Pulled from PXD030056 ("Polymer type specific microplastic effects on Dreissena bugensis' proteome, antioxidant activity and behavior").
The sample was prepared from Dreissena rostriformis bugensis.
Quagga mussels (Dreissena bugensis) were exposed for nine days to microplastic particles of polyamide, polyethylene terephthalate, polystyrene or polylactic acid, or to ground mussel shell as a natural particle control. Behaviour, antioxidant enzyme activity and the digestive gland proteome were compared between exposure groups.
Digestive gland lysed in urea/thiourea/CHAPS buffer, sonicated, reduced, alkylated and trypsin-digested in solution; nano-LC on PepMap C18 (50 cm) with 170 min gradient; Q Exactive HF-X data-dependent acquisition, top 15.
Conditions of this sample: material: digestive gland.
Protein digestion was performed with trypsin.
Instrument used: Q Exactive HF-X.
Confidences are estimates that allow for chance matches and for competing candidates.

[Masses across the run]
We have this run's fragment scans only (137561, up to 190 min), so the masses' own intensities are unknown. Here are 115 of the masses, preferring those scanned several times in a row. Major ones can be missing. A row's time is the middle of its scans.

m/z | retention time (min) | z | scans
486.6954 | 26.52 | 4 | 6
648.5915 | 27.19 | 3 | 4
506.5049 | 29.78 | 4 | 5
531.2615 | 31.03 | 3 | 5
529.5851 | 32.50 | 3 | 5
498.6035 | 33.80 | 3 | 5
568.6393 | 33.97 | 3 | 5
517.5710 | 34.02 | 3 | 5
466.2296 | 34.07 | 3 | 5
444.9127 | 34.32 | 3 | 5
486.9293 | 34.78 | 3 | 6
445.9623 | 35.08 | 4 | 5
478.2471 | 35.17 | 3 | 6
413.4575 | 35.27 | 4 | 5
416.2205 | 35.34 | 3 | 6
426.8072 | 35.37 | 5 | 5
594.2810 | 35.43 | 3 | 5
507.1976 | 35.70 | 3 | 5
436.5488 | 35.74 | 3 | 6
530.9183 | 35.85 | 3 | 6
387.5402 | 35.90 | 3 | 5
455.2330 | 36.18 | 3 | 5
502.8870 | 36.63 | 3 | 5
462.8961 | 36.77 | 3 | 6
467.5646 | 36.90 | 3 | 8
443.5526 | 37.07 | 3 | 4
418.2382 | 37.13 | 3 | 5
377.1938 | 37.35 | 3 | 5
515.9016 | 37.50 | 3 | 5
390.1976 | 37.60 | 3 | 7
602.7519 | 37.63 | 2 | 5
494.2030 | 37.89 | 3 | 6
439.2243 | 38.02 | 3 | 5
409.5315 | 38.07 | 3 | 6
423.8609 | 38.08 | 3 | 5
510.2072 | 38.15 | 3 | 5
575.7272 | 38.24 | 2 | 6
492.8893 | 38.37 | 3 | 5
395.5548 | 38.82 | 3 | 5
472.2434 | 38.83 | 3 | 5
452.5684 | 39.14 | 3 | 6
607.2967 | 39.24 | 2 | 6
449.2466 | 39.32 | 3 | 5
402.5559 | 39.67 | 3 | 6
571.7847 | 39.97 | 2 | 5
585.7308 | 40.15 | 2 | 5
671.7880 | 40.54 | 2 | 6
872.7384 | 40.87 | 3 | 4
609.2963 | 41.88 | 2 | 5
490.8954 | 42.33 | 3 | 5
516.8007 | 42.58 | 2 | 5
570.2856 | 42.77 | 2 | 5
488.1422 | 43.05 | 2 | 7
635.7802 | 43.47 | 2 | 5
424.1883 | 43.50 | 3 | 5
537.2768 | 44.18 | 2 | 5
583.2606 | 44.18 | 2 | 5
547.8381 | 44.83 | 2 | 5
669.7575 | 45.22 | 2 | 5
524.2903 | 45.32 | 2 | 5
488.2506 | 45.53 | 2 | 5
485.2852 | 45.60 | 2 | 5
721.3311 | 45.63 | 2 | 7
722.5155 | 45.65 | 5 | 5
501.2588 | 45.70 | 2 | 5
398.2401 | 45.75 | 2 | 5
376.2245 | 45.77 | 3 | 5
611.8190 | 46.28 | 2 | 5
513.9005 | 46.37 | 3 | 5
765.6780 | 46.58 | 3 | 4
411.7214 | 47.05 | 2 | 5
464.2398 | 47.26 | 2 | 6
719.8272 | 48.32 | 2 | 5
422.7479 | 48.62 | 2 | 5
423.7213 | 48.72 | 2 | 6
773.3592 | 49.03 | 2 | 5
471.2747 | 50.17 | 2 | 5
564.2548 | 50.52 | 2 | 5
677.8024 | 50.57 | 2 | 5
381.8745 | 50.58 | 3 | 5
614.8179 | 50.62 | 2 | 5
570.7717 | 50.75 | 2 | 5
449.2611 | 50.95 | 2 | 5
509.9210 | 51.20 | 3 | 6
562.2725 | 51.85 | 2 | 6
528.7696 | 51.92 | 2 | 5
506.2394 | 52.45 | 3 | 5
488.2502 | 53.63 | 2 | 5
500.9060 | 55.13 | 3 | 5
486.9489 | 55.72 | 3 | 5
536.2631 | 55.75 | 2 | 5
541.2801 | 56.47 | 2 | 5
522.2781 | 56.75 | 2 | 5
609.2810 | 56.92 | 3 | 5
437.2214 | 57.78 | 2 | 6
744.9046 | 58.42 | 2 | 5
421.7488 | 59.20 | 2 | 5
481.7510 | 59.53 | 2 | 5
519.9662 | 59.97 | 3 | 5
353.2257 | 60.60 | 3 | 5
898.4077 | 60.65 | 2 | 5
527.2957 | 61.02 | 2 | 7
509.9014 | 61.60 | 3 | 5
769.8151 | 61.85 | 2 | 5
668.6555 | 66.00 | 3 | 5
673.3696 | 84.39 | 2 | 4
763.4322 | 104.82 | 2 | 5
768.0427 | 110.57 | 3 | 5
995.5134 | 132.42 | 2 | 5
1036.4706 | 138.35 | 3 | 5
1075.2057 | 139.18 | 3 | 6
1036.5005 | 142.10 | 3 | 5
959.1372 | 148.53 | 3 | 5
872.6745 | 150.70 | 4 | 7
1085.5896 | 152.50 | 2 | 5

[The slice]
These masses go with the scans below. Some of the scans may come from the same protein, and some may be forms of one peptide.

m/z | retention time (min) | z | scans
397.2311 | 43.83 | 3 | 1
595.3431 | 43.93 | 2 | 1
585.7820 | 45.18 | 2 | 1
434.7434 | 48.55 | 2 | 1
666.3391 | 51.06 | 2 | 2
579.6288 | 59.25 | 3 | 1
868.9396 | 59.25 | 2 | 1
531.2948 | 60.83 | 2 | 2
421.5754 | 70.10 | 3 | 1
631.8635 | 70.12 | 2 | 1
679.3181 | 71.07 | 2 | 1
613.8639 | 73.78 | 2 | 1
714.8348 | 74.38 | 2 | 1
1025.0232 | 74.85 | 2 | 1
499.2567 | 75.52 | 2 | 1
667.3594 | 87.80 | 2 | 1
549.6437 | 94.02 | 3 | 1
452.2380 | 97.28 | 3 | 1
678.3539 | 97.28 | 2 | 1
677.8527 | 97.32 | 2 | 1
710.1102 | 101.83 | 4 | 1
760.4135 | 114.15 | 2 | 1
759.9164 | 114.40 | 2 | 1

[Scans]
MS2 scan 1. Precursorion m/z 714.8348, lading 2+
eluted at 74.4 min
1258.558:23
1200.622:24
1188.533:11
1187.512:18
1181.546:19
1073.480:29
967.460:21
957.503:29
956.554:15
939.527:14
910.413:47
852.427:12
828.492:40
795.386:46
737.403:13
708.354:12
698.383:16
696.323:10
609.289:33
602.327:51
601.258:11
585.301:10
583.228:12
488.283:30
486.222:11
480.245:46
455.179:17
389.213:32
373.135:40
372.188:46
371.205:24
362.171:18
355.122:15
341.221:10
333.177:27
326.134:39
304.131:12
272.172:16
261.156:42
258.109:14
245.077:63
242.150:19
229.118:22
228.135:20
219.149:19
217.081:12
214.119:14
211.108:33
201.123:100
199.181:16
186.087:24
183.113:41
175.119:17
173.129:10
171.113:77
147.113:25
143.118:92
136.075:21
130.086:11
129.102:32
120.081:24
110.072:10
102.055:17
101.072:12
Matched peaks: [(102.055, "imm E"), (120.081, "imm F"), (129.102, "y_1-H2O"), (130.086, "y_1-NH3"), (136.075, "imm Y"), (143.118, "a_2"), (147.113, "y_1"), (171.113, "b_2"), (242.150, "b_3"), (333.177, "y_3"), (480.245, "y_4"), (609.289, "y_5"), (708.354, "y_6"), (795.386, "y_7"), (910.413, "y_8"), (1073.480, "y_9"), (1187.512, "y_10"), (1258.558, "y_11")]
Call: AVANYDSVEFGEK
Confidence: 0.99
Likely interfering peptide: EVDEQLLNVQNK [z=2] - b_2 229.118, y_2 261.156, y_3 389.213, y_4 488.283, y_5 602.327, y_7 828.492, y_8 956.554, y_10 1200.622

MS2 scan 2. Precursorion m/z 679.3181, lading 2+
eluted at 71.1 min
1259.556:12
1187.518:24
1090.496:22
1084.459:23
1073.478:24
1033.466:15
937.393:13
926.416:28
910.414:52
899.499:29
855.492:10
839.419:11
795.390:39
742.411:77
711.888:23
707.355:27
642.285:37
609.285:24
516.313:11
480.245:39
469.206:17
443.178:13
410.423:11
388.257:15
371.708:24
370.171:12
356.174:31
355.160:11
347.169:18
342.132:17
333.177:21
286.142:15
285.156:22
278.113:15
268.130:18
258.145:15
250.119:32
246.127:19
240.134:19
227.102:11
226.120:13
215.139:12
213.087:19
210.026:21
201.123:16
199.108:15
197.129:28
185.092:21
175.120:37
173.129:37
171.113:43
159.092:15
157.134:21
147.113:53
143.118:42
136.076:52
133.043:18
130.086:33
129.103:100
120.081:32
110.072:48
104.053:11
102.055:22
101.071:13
Relative to scan 1, this peptide measures about 71.03 Da lighter. Recurring here: scan 1's y_1, y_3, y_4, y_5, y_7, y_8, y_9 and y_10. Shifted by that mass: scan 1's b_3 to 171.113 (b_2 here).
Matched peaks: [(102.055, "imm E"), (120.081, "imm F"), (129.103, "y_1-H2O"), (130.086, "y_1-NH3"), (136.076, "imm Y"), (143.118, "a_2"), (147.113, "y_1"), (171.113, "b_2"), (258.145, "y_2-H2O"), (268.130, "b_3-NH3"), (285.156, "b_3"), (333.177, "y_3"), (480.245, "y_4"), (609.285, "y_5"), (795.390, "y_7"), (910.414, "y_8"), (1073.478, "y_9"), (1187.518, "y_10")]
Call: VANYDSVEFGEK
Confidence: 0.99

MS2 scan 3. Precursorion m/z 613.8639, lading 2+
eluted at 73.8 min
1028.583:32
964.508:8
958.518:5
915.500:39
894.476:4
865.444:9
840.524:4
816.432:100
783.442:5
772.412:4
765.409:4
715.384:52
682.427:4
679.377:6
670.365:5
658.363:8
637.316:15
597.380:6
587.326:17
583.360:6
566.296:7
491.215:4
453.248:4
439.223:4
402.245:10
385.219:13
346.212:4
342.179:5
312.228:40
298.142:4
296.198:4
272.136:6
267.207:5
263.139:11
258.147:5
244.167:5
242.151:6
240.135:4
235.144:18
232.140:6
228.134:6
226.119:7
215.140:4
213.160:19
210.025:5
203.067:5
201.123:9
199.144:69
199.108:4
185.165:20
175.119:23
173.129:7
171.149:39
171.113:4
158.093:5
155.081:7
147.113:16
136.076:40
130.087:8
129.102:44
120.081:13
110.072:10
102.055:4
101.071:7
Matched peaks: [(101.071, "imm Q"), (158.093, "y_1-NH3"), (171.113, "GL internal"), (171.149, "a_2"), (173.129, "VT-CO internal"), (175.119, "y_1"), (185.165, "VL-CO internal"), (199.144, "b_2"), (201.123, "VT internal"), (213.160, "VL internal"), (228.134, "GLG internal"), (232.140, "y_2"), (240.135, "VTG-H2O internal"), (258.147, "VTG internal"), (312.228, "b_3"), (385.219, "y_4-NH3"), (402.245, "y_4"), (587.326, "y_6"), (658.363, "y_7"), (715.384, "y_8"), (816.432, "y_9"), (915.500, "y_10"), (1028.583, "y_11")]
Call: VVLVTGAGQGLGR
Confidence: 0.99
Likely interfering peptide: VYVGEIGYGAAK [z=2] - y_1 147.113, b_2 263.139, y_6 566.296, y_7 679.377, y_9 865.444, y_10 964.508

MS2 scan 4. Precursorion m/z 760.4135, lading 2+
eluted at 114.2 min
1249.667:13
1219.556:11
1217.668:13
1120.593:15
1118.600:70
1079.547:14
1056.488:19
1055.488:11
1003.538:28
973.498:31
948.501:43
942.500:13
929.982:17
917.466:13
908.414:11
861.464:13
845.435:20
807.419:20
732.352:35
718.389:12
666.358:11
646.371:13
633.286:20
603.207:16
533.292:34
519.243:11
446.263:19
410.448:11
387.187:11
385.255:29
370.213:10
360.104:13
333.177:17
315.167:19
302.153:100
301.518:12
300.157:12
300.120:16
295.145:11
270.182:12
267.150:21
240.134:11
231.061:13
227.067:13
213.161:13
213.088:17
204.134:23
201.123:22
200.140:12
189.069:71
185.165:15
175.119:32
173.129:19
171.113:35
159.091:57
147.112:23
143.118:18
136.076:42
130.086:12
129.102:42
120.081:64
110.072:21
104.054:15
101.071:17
Matched peaks: [(104.054, "imm M"), (129.102, "y_1-H2O"), (130.086, "y_1-NH3"), (147.112, "y_1"), (189.069, "b_2"), (204.134, "y_2"), (270.182, "GLV internal"), (300.157, "LEG internal"), (302.153, "b_3"), (315.167, "y_3-H2O"), (333.177, "y_3"), (387.187, "SLEG internal"), (446.263, "y_4"), (533.292, "y_5"), (646.371, "y_6"), (861.464, "y_8"), (948.501, "y_9"), (1118.600, "y_11"), (1217.668, "y_12")]
Call: MGLVGLSNTLSLEGK with an M+1 precursor
Confidence: 0.99

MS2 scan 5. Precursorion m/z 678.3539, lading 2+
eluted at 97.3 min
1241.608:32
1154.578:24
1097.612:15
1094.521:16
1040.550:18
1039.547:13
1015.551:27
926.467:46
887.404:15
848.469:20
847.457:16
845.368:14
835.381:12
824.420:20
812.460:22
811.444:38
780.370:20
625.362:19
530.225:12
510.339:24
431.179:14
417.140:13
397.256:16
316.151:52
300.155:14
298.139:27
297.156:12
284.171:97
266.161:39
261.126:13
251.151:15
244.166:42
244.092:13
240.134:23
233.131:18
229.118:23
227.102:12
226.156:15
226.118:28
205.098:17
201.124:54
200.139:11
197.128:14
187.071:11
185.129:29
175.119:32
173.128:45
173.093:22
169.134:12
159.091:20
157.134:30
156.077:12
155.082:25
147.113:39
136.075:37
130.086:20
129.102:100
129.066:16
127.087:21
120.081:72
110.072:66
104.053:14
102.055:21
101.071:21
Matched peaks: [(110.072, "imm H"), (129.102, "y_1-H2O"), (130.086, "y_1-NH3"), (147.113, "y_1"), (159.091, "imm W"), (173.128, "a_2"), (201.124, "b_2"), (266.161, "y_2-H2O"), (284.171, "y_2"), (298.139, "b_3-H2O"), (316.151, "b_3"), (397.256, "y_3"), (417.140, "DWD internal"), (431.179, "SDLD internal"), (510.339, "y_4"), (530.225, "DLDW internal"), (625.362, "y_5"), (811.444, "y_6"), (845.368, "b_7"), (926.467, "y_7"), (1039.547, "y_8"), (1040.550, "y_8 13C"), (1154.578, "y_9"), (1241.608, "y_10")]
Call: ISDLDWDLIHK with an M+1 precursor
Confidence: 0.99

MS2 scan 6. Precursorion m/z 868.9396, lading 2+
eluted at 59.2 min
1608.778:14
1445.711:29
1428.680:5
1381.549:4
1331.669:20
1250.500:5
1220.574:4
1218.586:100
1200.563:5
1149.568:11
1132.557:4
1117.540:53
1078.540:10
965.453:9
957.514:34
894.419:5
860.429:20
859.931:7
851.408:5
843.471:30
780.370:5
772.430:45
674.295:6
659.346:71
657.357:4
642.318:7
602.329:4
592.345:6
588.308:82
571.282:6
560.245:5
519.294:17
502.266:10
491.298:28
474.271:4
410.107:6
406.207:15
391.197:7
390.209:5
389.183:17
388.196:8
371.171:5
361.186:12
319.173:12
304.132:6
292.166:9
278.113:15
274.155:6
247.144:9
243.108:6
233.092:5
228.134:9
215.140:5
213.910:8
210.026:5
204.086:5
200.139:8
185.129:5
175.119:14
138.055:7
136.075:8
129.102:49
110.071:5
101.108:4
Matched peaks: [(101.108, "a_1"), (136.075, "imm Y"), (175.119, "y_1"), (185.129, "AI internal"), (200.139, "NI-CO internal"), (215.140, "IT internal"), (228.134, "NI internal"), (274.155, "b_2-H2O"), (278.113, "YN internal"), (292.166, "b_2"), (319.173, "y_3"), (388.196, "b_3-H2O"), (389.183, "b_3-NH3"), (390.209, "y_4"), (391.197, "YNI internal"), (406.207, "b_3"), (491.298, "a_4"), (502.266, "b_4-NH3"), (519.294, "b_4"), (571.282, "y_6-NH3"), (588.308, "y_6"), (602.329, "b_5-H2O"), (642.318, "y_7-NH3"), (659.346, "y_7"), (772.430, "y_8"), (780.370, "b_6"), (843.471, "y_9"), (859.931, "precursor-H2O 2+"), (860.429, "precursor-NH3 2+"), (894.419, "b_7"), (957.514, "y_10"), (965.453, "b_8"), (1078.540, "b_9"), (1117.540, "y_11"), (1132.557, "b_10-NH3"), (1149.568, "b_10"), (1218.586, "y_12"), (1331.669, "y_13"), (1428.680, "y_14-NH3"), (1445.711, "y_14"), (1608.778, "y_15")]
Call: KYNITC(cam)NAIAPTAGSR
Confidence: 0.99

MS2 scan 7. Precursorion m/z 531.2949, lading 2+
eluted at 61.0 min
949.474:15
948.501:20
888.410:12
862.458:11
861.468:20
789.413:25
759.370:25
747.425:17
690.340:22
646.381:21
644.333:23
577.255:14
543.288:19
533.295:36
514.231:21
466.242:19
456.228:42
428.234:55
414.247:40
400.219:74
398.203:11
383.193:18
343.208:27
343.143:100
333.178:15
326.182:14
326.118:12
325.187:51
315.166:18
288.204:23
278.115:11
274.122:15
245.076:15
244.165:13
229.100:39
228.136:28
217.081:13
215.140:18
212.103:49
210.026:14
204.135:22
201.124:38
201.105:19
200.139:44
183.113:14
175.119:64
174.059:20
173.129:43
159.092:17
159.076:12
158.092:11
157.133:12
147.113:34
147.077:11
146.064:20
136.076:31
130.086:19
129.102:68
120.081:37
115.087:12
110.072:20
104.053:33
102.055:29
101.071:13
Matched peaks: [(102.055, "imm E"), (129.102, "y_1-H2O"), (130.086, "y_1-NH3"), (147.113, "y_1"), (173.129, "a_2"), (183.113, "b_2-H2O"), (201.124, "b_2"), (204.135, "y_2"), (315.166, "b_3"), (333.178, "y_3"), (398.203, "b_4-H2O"), (466.242, "y_9-NH3 2+"), (533.295, "y_5"), (646.381, "y_6"), (747.425, "y_7"), (861.468, "y_8"), (948.501, "y_9")]
Call: LSNTLSLEGK
Confidence: 0.99

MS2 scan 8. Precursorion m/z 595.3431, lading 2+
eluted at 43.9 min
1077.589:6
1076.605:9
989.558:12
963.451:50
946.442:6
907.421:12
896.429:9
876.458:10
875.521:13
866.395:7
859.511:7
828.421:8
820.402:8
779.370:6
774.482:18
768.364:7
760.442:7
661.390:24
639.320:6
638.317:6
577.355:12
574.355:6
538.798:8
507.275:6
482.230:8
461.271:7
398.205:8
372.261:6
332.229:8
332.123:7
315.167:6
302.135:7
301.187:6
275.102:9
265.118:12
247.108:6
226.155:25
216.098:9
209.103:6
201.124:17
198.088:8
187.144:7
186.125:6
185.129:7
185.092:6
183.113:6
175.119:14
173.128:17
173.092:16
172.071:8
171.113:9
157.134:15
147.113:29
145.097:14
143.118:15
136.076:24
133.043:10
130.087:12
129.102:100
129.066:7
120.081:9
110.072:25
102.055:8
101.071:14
Compared with scan 7, this peptide measures about 128.10 Da heavier. Recurring here: scan 7's b_2, b_3 and y_1. Moved by the same mass: scan 7's y_2 to 332.229 (y_3 here), y_3 to 461.271 (y_4 here), y_5 to 661.390 (y_6 here), y_6 to 774.482 (y_7 here), y_7 to 875.521 (y_8 here).
Matched peaks: [(102.055, "imm E"), (129.102, "y_1-H2O"), (130.087, "y_1-NH3"), (147.113, "y_1"), (173.128, "a_2"), (183.113, "b_2-H2O"), (201.124, "b_2"), (315.167, "b_3"), (332.229, "y_3"), (398.205, "b_4-H2O"), (461.271, "y_4"), (538.798, "y_10 2+"), (574.355, "y_5"), (661.390, "y_6"), (774.482, "y_7"), (875.521, "y_8"), (989.558, "y_9"), (1076.605, "y_10")]
Call: LSNTLSLEGKK
Confidence: 0.99

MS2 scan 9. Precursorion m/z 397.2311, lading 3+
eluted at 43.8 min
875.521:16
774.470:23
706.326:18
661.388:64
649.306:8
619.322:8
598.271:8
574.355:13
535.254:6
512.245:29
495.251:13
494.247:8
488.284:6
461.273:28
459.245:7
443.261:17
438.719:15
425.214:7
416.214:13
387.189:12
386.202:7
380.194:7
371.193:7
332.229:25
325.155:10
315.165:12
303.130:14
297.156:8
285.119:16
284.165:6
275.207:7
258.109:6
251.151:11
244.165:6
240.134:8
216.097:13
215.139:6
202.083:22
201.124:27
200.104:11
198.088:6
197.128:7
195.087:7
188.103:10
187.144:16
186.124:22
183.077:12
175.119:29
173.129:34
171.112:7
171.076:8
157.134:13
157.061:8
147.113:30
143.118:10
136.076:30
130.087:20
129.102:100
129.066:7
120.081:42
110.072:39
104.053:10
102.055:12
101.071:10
The same neutral mass as scan 8, in a different charge state and at about the same time. Shared peaks include that scan's b_3, y_1, y_3, y_4, y_5, y_6, y_7 and y_8.
Matched peaks: [(102.055, "imm E"), (129.102, "y_1-H2O"), (130.087, "y_1-NH3"), (147.113, "y_1"), (173.129, "a_2"), (201.124, "b_2"), (275.207, "y_2"), (285.119, "SNT-H2O internal"), (297.156, "b_3-H2O"), (303.130, "SNT internal"), (315.165, "b_3"), (332.229, "y_3"), (387.189, "SLEG internal"), (416.214, "b_4"), (443.261, "y_4-H2O"), (461.273, "y_4"), (574.355, "y_5"), (661.388, "y_6"), (774.470, "y_7"), (875.521, "y_8")]
Call: LSNTLSLEGKK
Confidence: 0.99

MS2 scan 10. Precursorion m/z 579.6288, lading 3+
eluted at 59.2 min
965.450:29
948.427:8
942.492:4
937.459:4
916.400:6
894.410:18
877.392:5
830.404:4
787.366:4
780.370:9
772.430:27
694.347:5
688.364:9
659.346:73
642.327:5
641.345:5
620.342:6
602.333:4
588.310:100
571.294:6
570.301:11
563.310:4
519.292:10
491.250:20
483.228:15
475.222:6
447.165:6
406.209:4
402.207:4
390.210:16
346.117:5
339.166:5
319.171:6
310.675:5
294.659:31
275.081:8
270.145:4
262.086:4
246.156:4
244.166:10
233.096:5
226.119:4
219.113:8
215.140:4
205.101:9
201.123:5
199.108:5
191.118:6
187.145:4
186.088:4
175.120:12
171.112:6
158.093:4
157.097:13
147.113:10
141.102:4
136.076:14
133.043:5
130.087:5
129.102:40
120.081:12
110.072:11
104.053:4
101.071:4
The same neutral mass as scan 6, in a different charge state and at about the same time. The peaks in common include that scan's b_7, b_8, y_1, y_3, y_4, y_6, y_7 and y_8.
Matched peaks: [(133.043, "imm C(cam)"), (136.076, "imm Y"), (158.093, "y_1-NH3"), (171.112, "PT-CO internal"), (175.120, "y_1"), (186.088, "NA internal"), (187.145, "IT-CO internal"), (199.108, "PT internal"), (215.140, "IT internal"), (262.086, "TC(cam) internal"), (270.145, "APT internal"), (275.081, "C(cam)N internal"), (294.659, "y_6 2+"), (310.675, "b_5 2+"), (319.171, "y_3"), (346.117, "C(cam)NA internal"), (390.210, "y_4"), (406.209, "b_3"), (447.165, "TC(cam)NA internal"), (483.228, "b_8 2+"), (519.292, "b_4"), (570.301, "y_6-H2O"), (588.310, "y_6"), (602.333, "b_5-H2O"), (620.342, "b_5"), (642.327, "y_7-NH3"), (659.346, "y_7"), (772.430, "y_8"), (780.370, "b_6"), (877.392, "b_7-NH3"), (894.410, "b_7"), (937.459, "a_8"), (948.427, "b_8-NH3"), (965.450, "b_8")]
Call: KYNITC(cam)NAIAPTAGSR
Confidence: 0.99

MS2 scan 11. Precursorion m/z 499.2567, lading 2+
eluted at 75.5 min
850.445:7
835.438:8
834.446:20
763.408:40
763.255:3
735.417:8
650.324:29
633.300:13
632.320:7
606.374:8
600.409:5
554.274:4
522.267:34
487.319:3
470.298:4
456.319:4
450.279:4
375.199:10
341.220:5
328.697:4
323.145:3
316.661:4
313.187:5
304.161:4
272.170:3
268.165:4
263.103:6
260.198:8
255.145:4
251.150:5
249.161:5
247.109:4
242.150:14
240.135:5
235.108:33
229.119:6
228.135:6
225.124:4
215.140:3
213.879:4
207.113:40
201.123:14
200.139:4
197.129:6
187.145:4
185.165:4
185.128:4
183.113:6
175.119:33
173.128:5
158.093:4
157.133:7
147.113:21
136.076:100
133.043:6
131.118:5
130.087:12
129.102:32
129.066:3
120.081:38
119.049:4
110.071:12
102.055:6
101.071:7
Matched peaks: [(101.071, "imm Q"), (102.055, "imm E"), (120.081, "imm F"), (136.076, "imm Y"), (157.133, "AL-CO internal"), (158.093, "y_1-NH3"), (175.119, "y_1"), (185.128, "AL internal"), (207.113, "a_2"), (235.108, "b_2"), (242.150, "LQ internal"), (304.161, "y_2"), (313.187, "ALQ internal"), (316.661, "y_5-H2O 2+"), (375.199, "y_3"), (522.267, "y_4"), (632.320, "y_5-H2O"), (633.300, "y_5-NH3"), (650.324, "y_5"), (763.408, "y_6"), (834.446, "y_7")]
Call: YALQFAER
Confidence: 0.99

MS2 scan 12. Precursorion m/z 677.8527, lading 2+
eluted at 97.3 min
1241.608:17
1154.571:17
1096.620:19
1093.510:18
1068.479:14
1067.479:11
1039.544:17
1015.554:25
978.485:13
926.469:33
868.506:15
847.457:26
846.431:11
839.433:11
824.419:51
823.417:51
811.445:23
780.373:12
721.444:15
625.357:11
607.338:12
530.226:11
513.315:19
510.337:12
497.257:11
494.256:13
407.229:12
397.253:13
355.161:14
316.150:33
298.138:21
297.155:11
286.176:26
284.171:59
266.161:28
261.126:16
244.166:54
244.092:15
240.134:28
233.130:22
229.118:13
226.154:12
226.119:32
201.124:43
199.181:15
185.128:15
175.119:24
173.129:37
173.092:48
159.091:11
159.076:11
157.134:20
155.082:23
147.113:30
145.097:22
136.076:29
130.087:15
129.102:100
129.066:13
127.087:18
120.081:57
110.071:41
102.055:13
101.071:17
Matched peaks: [(110.071, "imm H"), (129.102, "y_1-H2O"), (130.087, "y_1-NH3"), (147.113, "y_1"), (159.091, "imm W"), (173.129, "a_2"), (201.124, "b_2"), (266.161, "y_2-H2O"), (284.171, "y_2"), (298.138, "b_3-H2O"), (316.150, "b_3"), (397.253, "y_3"), (510.337, "y_4"), (530.226, "DLDW internal"), (625.357, "y_5"), (811.445, "y_6"), (926.469, "y_7"), (1039.544, "y_8"), (1154.571, "y_9"), (1241.608, "y_10")]
Call: ISDLDWDLIHK
Confidence: 0.99

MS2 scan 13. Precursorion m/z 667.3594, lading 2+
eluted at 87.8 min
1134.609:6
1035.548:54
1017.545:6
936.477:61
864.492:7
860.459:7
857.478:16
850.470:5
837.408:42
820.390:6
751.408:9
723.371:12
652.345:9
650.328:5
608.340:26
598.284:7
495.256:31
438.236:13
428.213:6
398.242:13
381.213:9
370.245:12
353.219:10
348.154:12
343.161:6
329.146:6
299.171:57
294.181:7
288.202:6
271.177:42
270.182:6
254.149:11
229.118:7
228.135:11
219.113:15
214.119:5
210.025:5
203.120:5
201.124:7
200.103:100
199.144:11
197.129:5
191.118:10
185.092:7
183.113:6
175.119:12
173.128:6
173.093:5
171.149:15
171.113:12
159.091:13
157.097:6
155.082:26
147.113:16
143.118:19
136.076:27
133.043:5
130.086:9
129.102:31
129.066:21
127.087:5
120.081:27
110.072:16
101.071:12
Matched peaks: [(101.071, "a_2"), (120.081, "imm F"), (129.066, "b_2"), (129.102, "y_1-H2O"), (130.086, "y_1-NH3"), (143.118, "AV-CO internal"), (147.113, "y_1"), (171.113, "AV internal"), (171.149, "VV-CO internal"), (199.144, "VV internal"), (200.103, "b_3"), (201.124, "DL-CO internal"), (214.119, "VN internal"), (228.135, "LGG internal"), (229.118, "DL internal"), (270.182, "AVV internal"), (271.177, "a_4"), (294.181, "y_2"), (299.171, "b_4"), (329.146, "VND internal"), (343.161, "NDL internal"), (370.245, "a_5"), (381.213, "y_3"), (398.242, "b_5"), (428.213, "VVND internal"), (438.236, "y_4"), (495.256, "y_5"), (608.340, "y_6"), (723.371, "y_7"), (820.390, "y_8-NH3"), (837.408, "y_8"), (936.477, "y_9"), (1017.545, "y_10-H2O"), (1035.548, "y_10"), (1134.609, "y_11")]
Call: GAAVVVNDLGGSFK
Confidence: 0.99

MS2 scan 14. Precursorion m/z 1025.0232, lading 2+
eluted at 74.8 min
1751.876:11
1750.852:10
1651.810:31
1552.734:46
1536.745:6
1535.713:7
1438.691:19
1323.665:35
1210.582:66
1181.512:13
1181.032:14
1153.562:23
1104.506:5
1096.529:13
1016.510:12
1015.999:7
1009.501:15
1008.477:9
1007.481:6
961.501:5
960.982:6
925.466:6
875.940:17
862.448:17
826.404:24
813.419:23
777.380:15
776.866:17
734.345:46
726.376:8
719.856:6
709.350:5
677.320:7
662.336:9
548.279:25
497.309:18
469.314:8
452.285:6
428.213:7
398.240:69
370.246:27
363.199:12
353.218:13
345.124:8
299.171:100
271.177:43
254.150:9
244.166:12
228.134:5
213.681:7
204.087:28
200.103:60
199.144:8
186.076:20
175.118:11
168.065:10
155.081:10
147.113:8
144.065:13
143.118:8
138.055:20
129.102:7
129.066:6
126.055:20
Relative to scan 13, the neutral mass is about 715.33 Da heavier. The peaks in common include scan 13's b_2, b_3, b_4 and b_5. Moved by the same mass: that scan's y_2 to 1009.501 (y_9 here), y_3 to 1096.529 (y_10 here), y_4 to 1153.562 (y_11 here), y_5 to 1210.582 (y_12 here), y_6 to 1323.665 (y_13 here).
Matched peaks: [(129.066, "b_2"), (175.118, "y_1"), (199.144, "VV internal"), (200.103, "b_3"), (228.134, "LGG internal"), (271.177, "a_4"), (299.171, "b_4"), (363.199, "y_3"), (370.246, "a_5"), (398.240, "b_5"), (428.213, "VVND internal"), (469.314, "a_6"), (497.309, "b_6"), (548.279, "y_5"), (662.336, "y_13 2+"), (677.320, "y_6"), (709.350, "b_8-NH3"), (719.856, "y_14 2+"), (726.376, "b_8"), (734.345, "y_7"), (776.866, "y_15 2+"), (826.404, "y_16 2+"), (875.940, "y_17 2+"), (925.466, "y_18 2+"), (960.982, "y_19 2+"), (1009.501, "y_9"), (1016.510, "precursor-NH3 2+"), (1096.529, "y_10"), (1153.562, "y_11"), (1210.582, "y_12"), (1323.665, "y_13"), (1438.691, "y_14"), (1535.713, "y_15-NH3"), (1552.734, "y_15"), (1651.810, "y_16"), (1750.852, "y_17")]
Call: GAAVVVNDLGGSFKGEGQSTR
Confidence: 0.99

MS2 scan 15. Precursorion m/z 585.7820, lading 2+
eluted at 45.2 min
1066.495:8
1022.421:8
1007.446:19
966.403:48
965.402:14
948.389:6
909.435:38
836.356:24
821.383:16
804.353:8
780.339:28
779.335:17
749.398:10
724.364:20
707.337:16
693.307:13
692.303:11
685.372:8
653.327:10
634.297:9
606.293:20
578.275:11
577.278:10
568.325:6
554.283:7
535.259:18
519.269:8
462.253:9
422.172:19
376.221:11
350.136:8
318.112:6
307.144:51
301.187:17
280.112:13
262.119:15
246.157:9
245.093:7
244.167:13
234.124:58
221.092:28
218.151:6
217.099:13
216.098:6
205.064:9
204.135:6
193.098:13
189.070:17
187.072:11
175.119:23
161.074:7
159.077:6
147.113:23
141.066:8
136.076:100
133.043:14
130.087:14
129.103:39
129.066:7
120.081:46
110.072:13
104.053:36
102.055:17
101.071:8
Matched peaks: [(101.071, "imm Q"), (120.081, "imm F"), (129.103, "y_1-H2O"), (130.087, "y_1-NH3"), (136.076, "imm Y"), (147.113, "y_1"), (218.151, "y_2"), (234.124, "a_2"), (245.093, "b_2-NH3"), (262.119, "b_2"), (376.221, "y_4"), (653.327, "y_6"), (707.337, "y_7-NH3"), (724.364, "y_7")]
Call: NFGQANYSAAK
Confidence: 0.95

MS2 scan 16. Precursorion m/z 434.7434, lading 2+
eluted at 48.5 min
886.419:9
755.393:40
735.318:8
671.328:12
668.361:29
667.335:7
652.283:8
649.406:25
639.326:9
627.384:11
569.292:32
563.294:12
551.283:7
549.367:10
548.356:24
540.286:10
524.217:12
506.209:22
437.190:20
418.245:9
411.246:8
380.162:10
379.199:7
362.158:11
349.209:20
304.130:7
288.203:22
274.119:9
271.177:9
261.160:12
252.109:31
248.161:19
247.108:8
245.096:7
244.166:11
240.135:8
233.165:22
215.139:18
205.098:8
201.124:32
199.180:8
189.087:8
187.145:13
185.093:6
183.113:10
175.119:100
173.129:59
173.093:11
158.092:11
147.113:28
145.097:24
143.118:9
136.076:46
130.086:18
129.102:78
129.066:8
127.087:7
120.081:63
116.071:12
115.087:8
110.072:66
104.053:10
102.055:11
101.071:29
Matched peaks: [(129.102, "y_1-H2O"), (130.086, "y_1-NH3"), (136.076, "imm Y"), (147.113, "y_1"), (173.129, "a_2"), (183.113, "b_2-H2O"), (201.124, "b_2"), (248.161, "y_2"), (349.209, "y_3"), (551.283, "y_5-H2O"), (569.292, "y_5"), (668.361, "y_6"), (755.393, "y_7")]
Call: LSVGYTTK
Confidence: 0.99

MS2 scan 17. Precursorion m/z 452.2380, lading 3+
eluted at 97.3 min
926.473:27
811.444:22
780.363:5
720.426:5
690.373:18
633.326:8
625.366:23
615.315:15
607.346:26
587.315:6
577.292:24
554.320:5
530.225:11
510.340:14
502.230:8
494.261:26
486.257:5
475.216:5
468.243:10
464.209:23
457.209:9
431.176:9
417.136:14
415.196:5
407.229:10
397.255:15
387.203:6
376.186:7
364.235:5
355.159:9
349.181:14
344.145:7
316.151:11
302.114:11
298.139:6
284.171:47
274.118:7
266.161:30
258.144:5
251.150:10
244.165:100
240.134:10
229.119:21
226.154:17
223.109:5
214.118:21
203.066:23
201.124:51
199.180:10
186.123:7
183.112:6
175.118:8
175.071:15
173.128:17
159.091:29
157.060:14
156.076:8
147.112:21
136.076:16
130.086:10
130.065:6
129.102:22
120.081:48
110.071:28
Same neutral mass as scan 12, at another charge and at about the same time. Recurring here: that scan's b_3, y_1, y_2, y_3, y_4, y_5, y_6 and y_7.
Matched peaks: [(110.071, "imm H"), (129.102, "y_1-H2O"), (130.086, "y_1-NH3"), (147.112, "y_1"), (159.091, "imm W"), (173.128, "a_2"), (183.112, "b_2-H2O"), (201.124, "b_2"), (266.161, "y_2-H2O"), (284.171, "y_2"), (298.139, "b_3-H2O"), (316.151, "b_3"), (344.145, "DLD internal"), (364.235, "LIH internal"), (397.255, "y_3"), (415.196, "LDW internal"), (431.176, "SDLD internal"), (510.340, "y_4"), (530.225, "DLDW internal"), (625.366, "y_5"), (811.444, "y_6"), (926.473, "y_7")]
Call: ISDLDWDLIHK
Confidence: 0.99

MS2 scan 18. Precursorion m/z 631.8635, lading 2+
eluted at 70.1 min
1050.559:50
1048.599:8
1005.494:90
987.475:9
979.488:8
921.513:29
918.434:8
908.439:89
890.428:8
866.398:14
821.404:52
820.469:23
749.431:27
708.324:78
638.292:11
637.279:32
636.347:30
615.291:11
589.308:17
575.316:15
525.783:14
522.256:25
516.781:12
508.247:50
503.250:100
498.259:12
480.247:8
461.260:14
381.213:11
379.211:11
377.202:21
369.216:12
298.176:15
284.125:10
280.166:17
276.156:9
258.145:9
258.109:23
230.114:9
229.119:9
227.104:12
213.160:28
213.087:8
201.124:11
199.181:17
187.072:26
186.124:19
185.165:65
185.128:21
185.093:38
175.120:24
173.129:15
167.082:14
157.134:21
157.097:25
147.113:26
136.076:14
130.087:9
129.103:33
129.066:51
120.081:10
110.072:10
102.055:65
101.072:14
Matched peaks: [(102.055, "imm E"), (120.081, "imm F"), (175.120, "y_1"), (185.165, "a_2"), (213.160, "b_2"), (379.211, "y_3"), (461.260, "y_8 2+"), (508.247, "y_4"), (516.781, "y_9-H2O 2+"), (525.783, "y_9 2+"), (575.316, "y_10 2+"), (636.347, "y_5"), (749.431, "y_6"), (820.469, "y_7"), (921.513, "y_8"), (1050.559, "y_9")]
Call: LVETAIKEFGR
Confidence: 0.90
Likely interfering peptide: AGEPSLAEMTEK [z=2] - b_2 129.066, y_1 147.113, b_3 258.109, y_2 276.156, y_3 377.202, y_6 708.324, y_7 821.404, y_8 908.439, y_9 1005.494

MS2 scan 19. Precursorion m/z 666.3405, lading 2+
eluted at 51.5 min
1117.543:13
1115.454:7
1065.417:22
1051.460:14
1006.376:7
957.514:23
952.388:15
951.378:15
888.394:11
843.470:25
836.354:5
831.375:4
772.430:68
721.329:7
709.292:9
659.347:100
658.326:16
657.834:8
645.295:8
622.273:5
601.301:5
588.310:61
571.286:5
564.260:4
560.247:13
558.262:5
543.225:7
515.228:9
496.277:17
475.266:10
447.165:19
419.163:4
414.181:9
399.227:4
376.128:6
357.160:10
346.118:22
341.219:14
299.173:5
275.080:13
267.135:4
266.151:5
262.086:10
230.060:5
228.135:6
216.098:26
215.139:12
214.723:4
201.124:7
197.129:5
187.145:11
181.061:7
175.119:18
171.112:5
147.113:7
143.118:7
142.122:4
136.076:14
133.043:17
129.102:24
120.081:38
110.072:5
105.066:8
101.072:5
Against scan 10, the neutral mass is about 405.20 Da lighter. Recurring here: that scan's y_1, y_6, y_7 and y_8. Moved by the same mass: that scan's b_5 to 215.139 (b_2 here), b_8 to 560.247 (b_5 here).
Matched peaks: [(133.043, "imm C(cam)"), (175.119, "y_1"), (187.145, "a_2"), (197.129, "b_2-H2O"), (215.139, "b_2"), (216.098, "AGS internal"), (262.086, "TC(cam) internal"), (275.080, "C(cam)N internal"), (299.173, "NAI internal"), (346.118, "C(cam)NA internal"), (357.160, "b_3-H2O"), (376.128, "TC(cam)N internal"), (447.165, "TC(cam)NA internal"), (543.225, "b_5-NH3"), (560.247, "b_5"), (571.286, "y_6-NH3"), (588.310, "y_6"), (659.347, "y_7"), (772.430, "y_8"), (843.470, "y_9"), (957.514, "y_10"), (1117.543, "y_11")]
Call: ITC(cam)NAIAPTAGSR
Confidence: 0.99

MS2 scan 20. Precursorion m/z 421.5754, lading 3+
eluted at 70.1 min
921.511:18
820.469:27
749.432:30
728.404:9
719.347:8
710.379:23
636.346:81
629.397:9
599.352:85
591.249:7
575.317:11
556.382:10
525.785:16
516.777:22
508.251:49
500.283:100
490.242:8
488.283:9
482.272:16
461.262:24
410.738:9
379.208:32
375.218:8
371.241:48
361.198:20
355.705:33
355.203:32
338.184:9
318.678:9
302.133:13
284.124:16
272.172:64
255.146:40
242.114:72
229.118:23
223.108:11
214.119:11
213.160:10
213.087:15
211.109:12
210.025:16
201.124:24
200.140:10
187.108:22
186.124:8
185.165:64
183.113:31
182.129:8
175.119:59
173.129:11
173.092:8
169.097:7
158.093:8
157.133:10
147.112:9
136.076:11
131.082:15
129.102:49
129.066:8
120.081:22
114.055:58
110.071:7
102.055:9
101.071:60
The same neutral mass as scan 18, at another charge and at about the same time. Recurring here: scan 18's y_4, y_5, y_6, y_7, y_8, y_8 2+, y_9 2+ and y_10 2+.
Matched peaks: [(102.055, "imm E"), (120.081, "imm F"), (158.093, "y_1-NH3"), (175.119, "y_1"), (185.165, "a_2"), (213.160, "b_2"), (284.124, "ETA-H2O internal"), (302.133, "ETA internal"), (318.678, "y_5 2+"), (361.198, "y_3-H2O"), (375.218, "y_6 2+"), (379.208, "y_3"), (410.738, "y_7 2+"), (461.262, "y_8 2+"), (490.242, "y_4-H2O"), (508.251, "y_4"), (516.777, "y_9-H2O 2+"), (525.785, "y_9 2+"), (575.317, "y_10 2+"), (636.346, "y_5"), (749.432, "y_6"), (820.469, "y_7"), (921.511, "y_8")]
Call: LVETAIKEFGR
Confidence: 0.99

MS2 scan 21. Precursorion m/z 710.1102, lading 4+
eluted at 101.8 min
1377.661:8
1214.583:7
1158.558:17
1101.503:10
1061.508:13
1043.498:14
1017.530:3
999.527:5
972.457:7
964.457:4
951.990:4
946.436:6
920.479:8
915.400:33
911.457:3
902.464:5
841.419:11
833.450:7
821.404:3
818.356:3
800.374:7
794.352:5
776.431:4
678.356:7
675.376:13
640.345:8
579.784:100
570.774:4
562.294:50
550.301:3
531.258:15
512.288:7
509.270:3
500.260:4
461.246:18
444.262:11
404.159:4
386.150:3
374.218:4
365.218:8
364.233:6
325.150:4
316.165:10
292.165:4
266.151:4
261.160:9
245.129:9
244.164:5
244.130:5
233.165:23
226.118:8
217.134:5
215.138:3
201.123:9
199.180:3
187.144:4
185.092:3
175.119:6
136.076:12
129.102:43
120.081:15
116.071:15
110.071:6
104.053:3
Matched peaks: [(104.053, "imm M"), (110.071, "imm H"), (120.081, "imm F"), (136.076, "imm Y"), (175.119, "y_1"), (199.180, "a_2"), (316.165, "PFA internal"), (364.233, "b_3"), (374.218, "y_3"), (444.262, "KPFA internal"), (461.246, "y_4"), (500.260, "y_10-H2O 2+"), (509.270, "y_10 2+"), (550.301, "b_5"), (562.294, "y_5"), (675.376, "y_6"), (678.356, "b_6"), (776.431, "y_7"), (833.450, "y_8"), (841.419, "b_7"), (902.464, "y_9-H2O"), (920.479, "y_9"), (972.457, "b_8"), (999.527, "y_10-H2O"), (1017.530, "y_10"), (1101.503, "b_9"), (1214.583, "b_10"), (1377.661, "b_11")]
Call: ILHGEQYMELYKPFAPSGTLTSQAR
Confidence: 0.99

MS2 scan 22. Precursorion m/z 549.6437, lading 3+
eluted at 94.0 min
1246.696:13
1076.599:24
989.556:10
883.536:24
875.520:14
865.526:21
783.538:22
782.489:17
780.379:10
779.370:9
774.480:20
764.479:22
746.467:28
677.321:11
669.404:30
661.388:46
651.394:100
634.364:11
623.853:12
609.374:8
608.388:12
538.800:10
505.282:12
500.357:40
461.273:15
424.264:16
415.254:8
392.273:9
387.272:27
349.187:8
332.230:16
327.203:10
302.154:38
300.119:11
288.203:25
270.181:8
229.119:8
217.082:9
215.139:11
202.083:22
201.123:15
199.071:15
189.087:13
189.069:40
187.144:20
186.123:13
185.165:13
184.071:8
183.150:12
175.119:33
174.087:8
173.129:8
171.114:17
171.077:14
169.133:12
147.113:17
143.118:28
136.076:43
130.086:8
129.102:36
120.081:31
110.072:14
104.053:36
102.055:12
Against scan 8, the neutral mass is about 457.24 Da heavier. Shared peaks include scan 8's y_3, y_4, y_6, y_7, y_8, y_9, y_10 and y_10 2+.
Matched peaks: [(102.055, "imm E"), (104.053, "imm M"), (129.102, "y_1-H2O"), (130.086, "y_1-NH3"), (147.113, "y_1"), (189.069, "b_2"), (270.181, "GLV internal"), (302.154, "b_3"), (327.203, "GLVG internal"), (332.230, "y_3"), (415.254, "TLSL internal"), (461.273, "y_4"), (538.800, "y_10 2+"), (623.853, "y_12 2+"), (661.388, "y_6"), (774.480, "y_7"), (875.520, "y_8"), (989.556, "y_9"), (1076.599, "y_10"), (1246.696, "y_12")]
Call: MGLVGLSNTLSLEGKK
Confidence: 0.99

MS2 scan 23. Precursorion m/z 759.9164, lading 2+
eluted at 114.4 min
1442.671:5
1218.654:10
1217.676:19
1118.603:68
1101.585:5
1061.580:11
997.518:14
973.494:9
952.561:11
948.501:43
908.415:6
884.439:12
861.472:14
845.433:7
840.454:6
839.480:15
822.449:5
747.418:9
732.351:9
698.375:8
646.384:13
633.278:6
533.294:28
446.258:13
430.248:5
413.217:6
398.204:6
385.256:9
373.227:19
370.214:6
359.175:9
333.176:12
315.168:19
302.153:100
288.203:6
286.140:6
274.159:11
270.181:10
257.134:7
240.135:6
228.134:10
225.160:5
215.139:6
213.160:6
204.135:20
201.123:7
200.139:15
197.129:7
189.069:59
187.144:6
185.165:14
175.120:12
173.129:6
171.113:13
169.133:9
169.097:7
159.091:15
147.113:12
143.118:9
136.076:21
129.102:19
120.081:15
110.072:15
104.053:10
Relative to scan 22, this peptide measures about 128.09 Da lighter. Shared peaks include scan 22's b_2, b_3 and y_1. Shifted by that mass: scan 22's y_3 to 204.135 (y_2 here), y_4 to 333.176 (y_3 here), y_6 to 533.294 (y_5 here), y_7 to 646.384 (y_6 here), y_8 to 747.418 (y_7 here).
Matched peaks: [(104.053, "imm M"), (129.102, "y_1-H2O"), (143.118, "GL-CO internal"), (147.113, "y_1"), (171.113, "GL internal"), (173.129, "LS-CO internal"), (185.165, "LV-CO internal"), (187.144, "TL-CO internal"), (189.069, "b_2"), (197.129, "TL-H2O internal"), (201.123, "LS internal"), (204.135, "y_2"), (213.160, "LV internal"), (215.139, "TL internal"), (270.181, "GLV internal"), (274.159, "a_3"), (302.153, "b_3"), (315.168, "y_3-H2O"), (333.176, "y_3"), (446.258, "y_4"), (533.294, "y_5"), (646.384, "y_6"), (747.418, "y_7"), (861.472, "y_8"), (948.501, "y_9"), (1061.580, "y_10"), (1101.585, "y_11-NH3"), (1118.603, "y_11"), (1217.676, "y_12")]
Call: MGLVGLSNTLSLEGK
Confidence: 0.99

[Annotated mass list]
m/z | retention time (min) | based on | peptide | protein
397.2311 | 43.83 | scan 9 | LSNTLSLEGKK | Peroxisomal multifunctional enzyme type 2 (A0A9D4KHP8)
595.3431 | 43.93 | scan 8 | LSNTLSLEGKK | Peroxisomal multifunctional enzyme type 2 (A0A9D4KHP8)
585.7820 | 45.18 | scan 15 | NFGQANYSAAK | Peroxisomal multifunctional enzyme type 2 (A0A9D4KHP8)
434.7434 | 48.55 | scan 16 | LSVGYTTK | Peroxisomal multifunctional enzyme type 2 (A0A9D4KHP8)
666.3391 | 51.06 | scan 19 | ITC(cam)NAIAPTAGSR | Peroxisomal multifunctional enzyme type 2 (A0A9D4KHP8)
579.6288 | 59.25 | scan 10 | KYNITC(cam)NAIAPTAGSR | Peroxisomal multifunctional enzyme type 2 (A0A9D4KHP8)
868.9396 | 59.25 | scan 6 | KYNITC(cam)NAIAPTAGSR | Peroxisomal multifunctional enzyme type 2 (A0A9D4KHP8)
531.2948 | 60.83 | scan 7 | LSNTLSLEGK | Peroxisomal multifunctional enzyme type 2 (A0A9D4KHP8)
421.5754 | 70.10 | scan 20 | LVETAIKEFGR | Peroxisomal multifunctional enzyme type 2 (A0A9D4KHP8)
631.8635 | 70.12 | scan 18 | LVETAIKEFGR | Peroxisomal multifunctional enzyme type 2 (A0A9D4KHP8)
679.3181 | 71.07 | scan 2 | VANYDSVEFGEK | Peroxisomal multifunctional enzyme type 2 (A0A9D4KHP8)
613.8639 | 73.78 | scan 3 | VVLVTGAGQGLGR | Peroxisomal multifunctional enzyme type 2 (A0A9D4KHP8)
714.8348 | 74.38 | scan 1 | AVANYDSVEFGEK | Peroxisomal multifunctional enzyme type 2 (A0A9D4KHP8)
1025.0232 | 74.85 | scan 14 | GAAVVVNDLGGSFKGEGQSTR | Peroxisomal multifunctional enzyme type 2 (A0A9D4KHP8)
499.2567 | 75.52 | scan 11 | YALQFAER | Peroxisomal multifunctional enzyme type 2 (A0A9D4KHP8)
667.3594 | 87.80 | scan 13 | GAAVVVNDLGGSFK | Peroxisomal multifunctional enzyme type 2 (A0A9D4KHP8)
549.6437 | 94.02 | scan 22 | MGLVGLSNTLSLEGKK | Peroxisomal multifunctional enzyme type 2 (A0A9D4KHP8)
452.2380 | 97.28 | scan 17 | ISDLDWDLIHK | Peroxisomal multifunctional enzyme type 2 (A0A9D4KHP8)
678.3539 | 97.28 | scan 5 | ISDLDWDLIHK with an M+1 precursor | Peroxisomal multifunctional enzyme type 2 (A0A9D4KHP8)
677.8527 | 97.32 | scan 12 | ISDLDWDLIHK | Peroxisomal multifunctional enzyme type 2 (A0A9D4KHP8)
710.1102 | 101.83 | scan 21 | ILHGEQYMELYKPFAPSGTLTSQAR | Peroxisomal multifunctional enzyme type 2 (A0A9D4KHP8)
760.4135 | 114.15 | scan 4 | MGLVGLSNTLSLEGK with an M+1 precursor | Peroxisomal multifunctional enzyme type 2 (A0A9D4KHP8)
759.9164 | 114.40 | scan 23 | MGLVGLSNTLSLEGK | Peroxisomal multifunctional enzyme type 2 (A0A9D4KHP8)

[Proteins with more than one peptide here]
- Scans 1, 2, 3, 4, 5, 6, 7, 8, 9, 10, 11, 12, 13, 14, 15, 16, 17, 18, 19, 20, 21, 22 and 23: 17 peptides of Peroxisomal multifunctional enzyme type 2 (DPMN_113046, A0A9D4KHP8, Dreissena polymorpha). These scans cover residues 11-23, 25-53, 69-92, 111-121, 158-199, 358-365 and 414-438 of its 750 residues.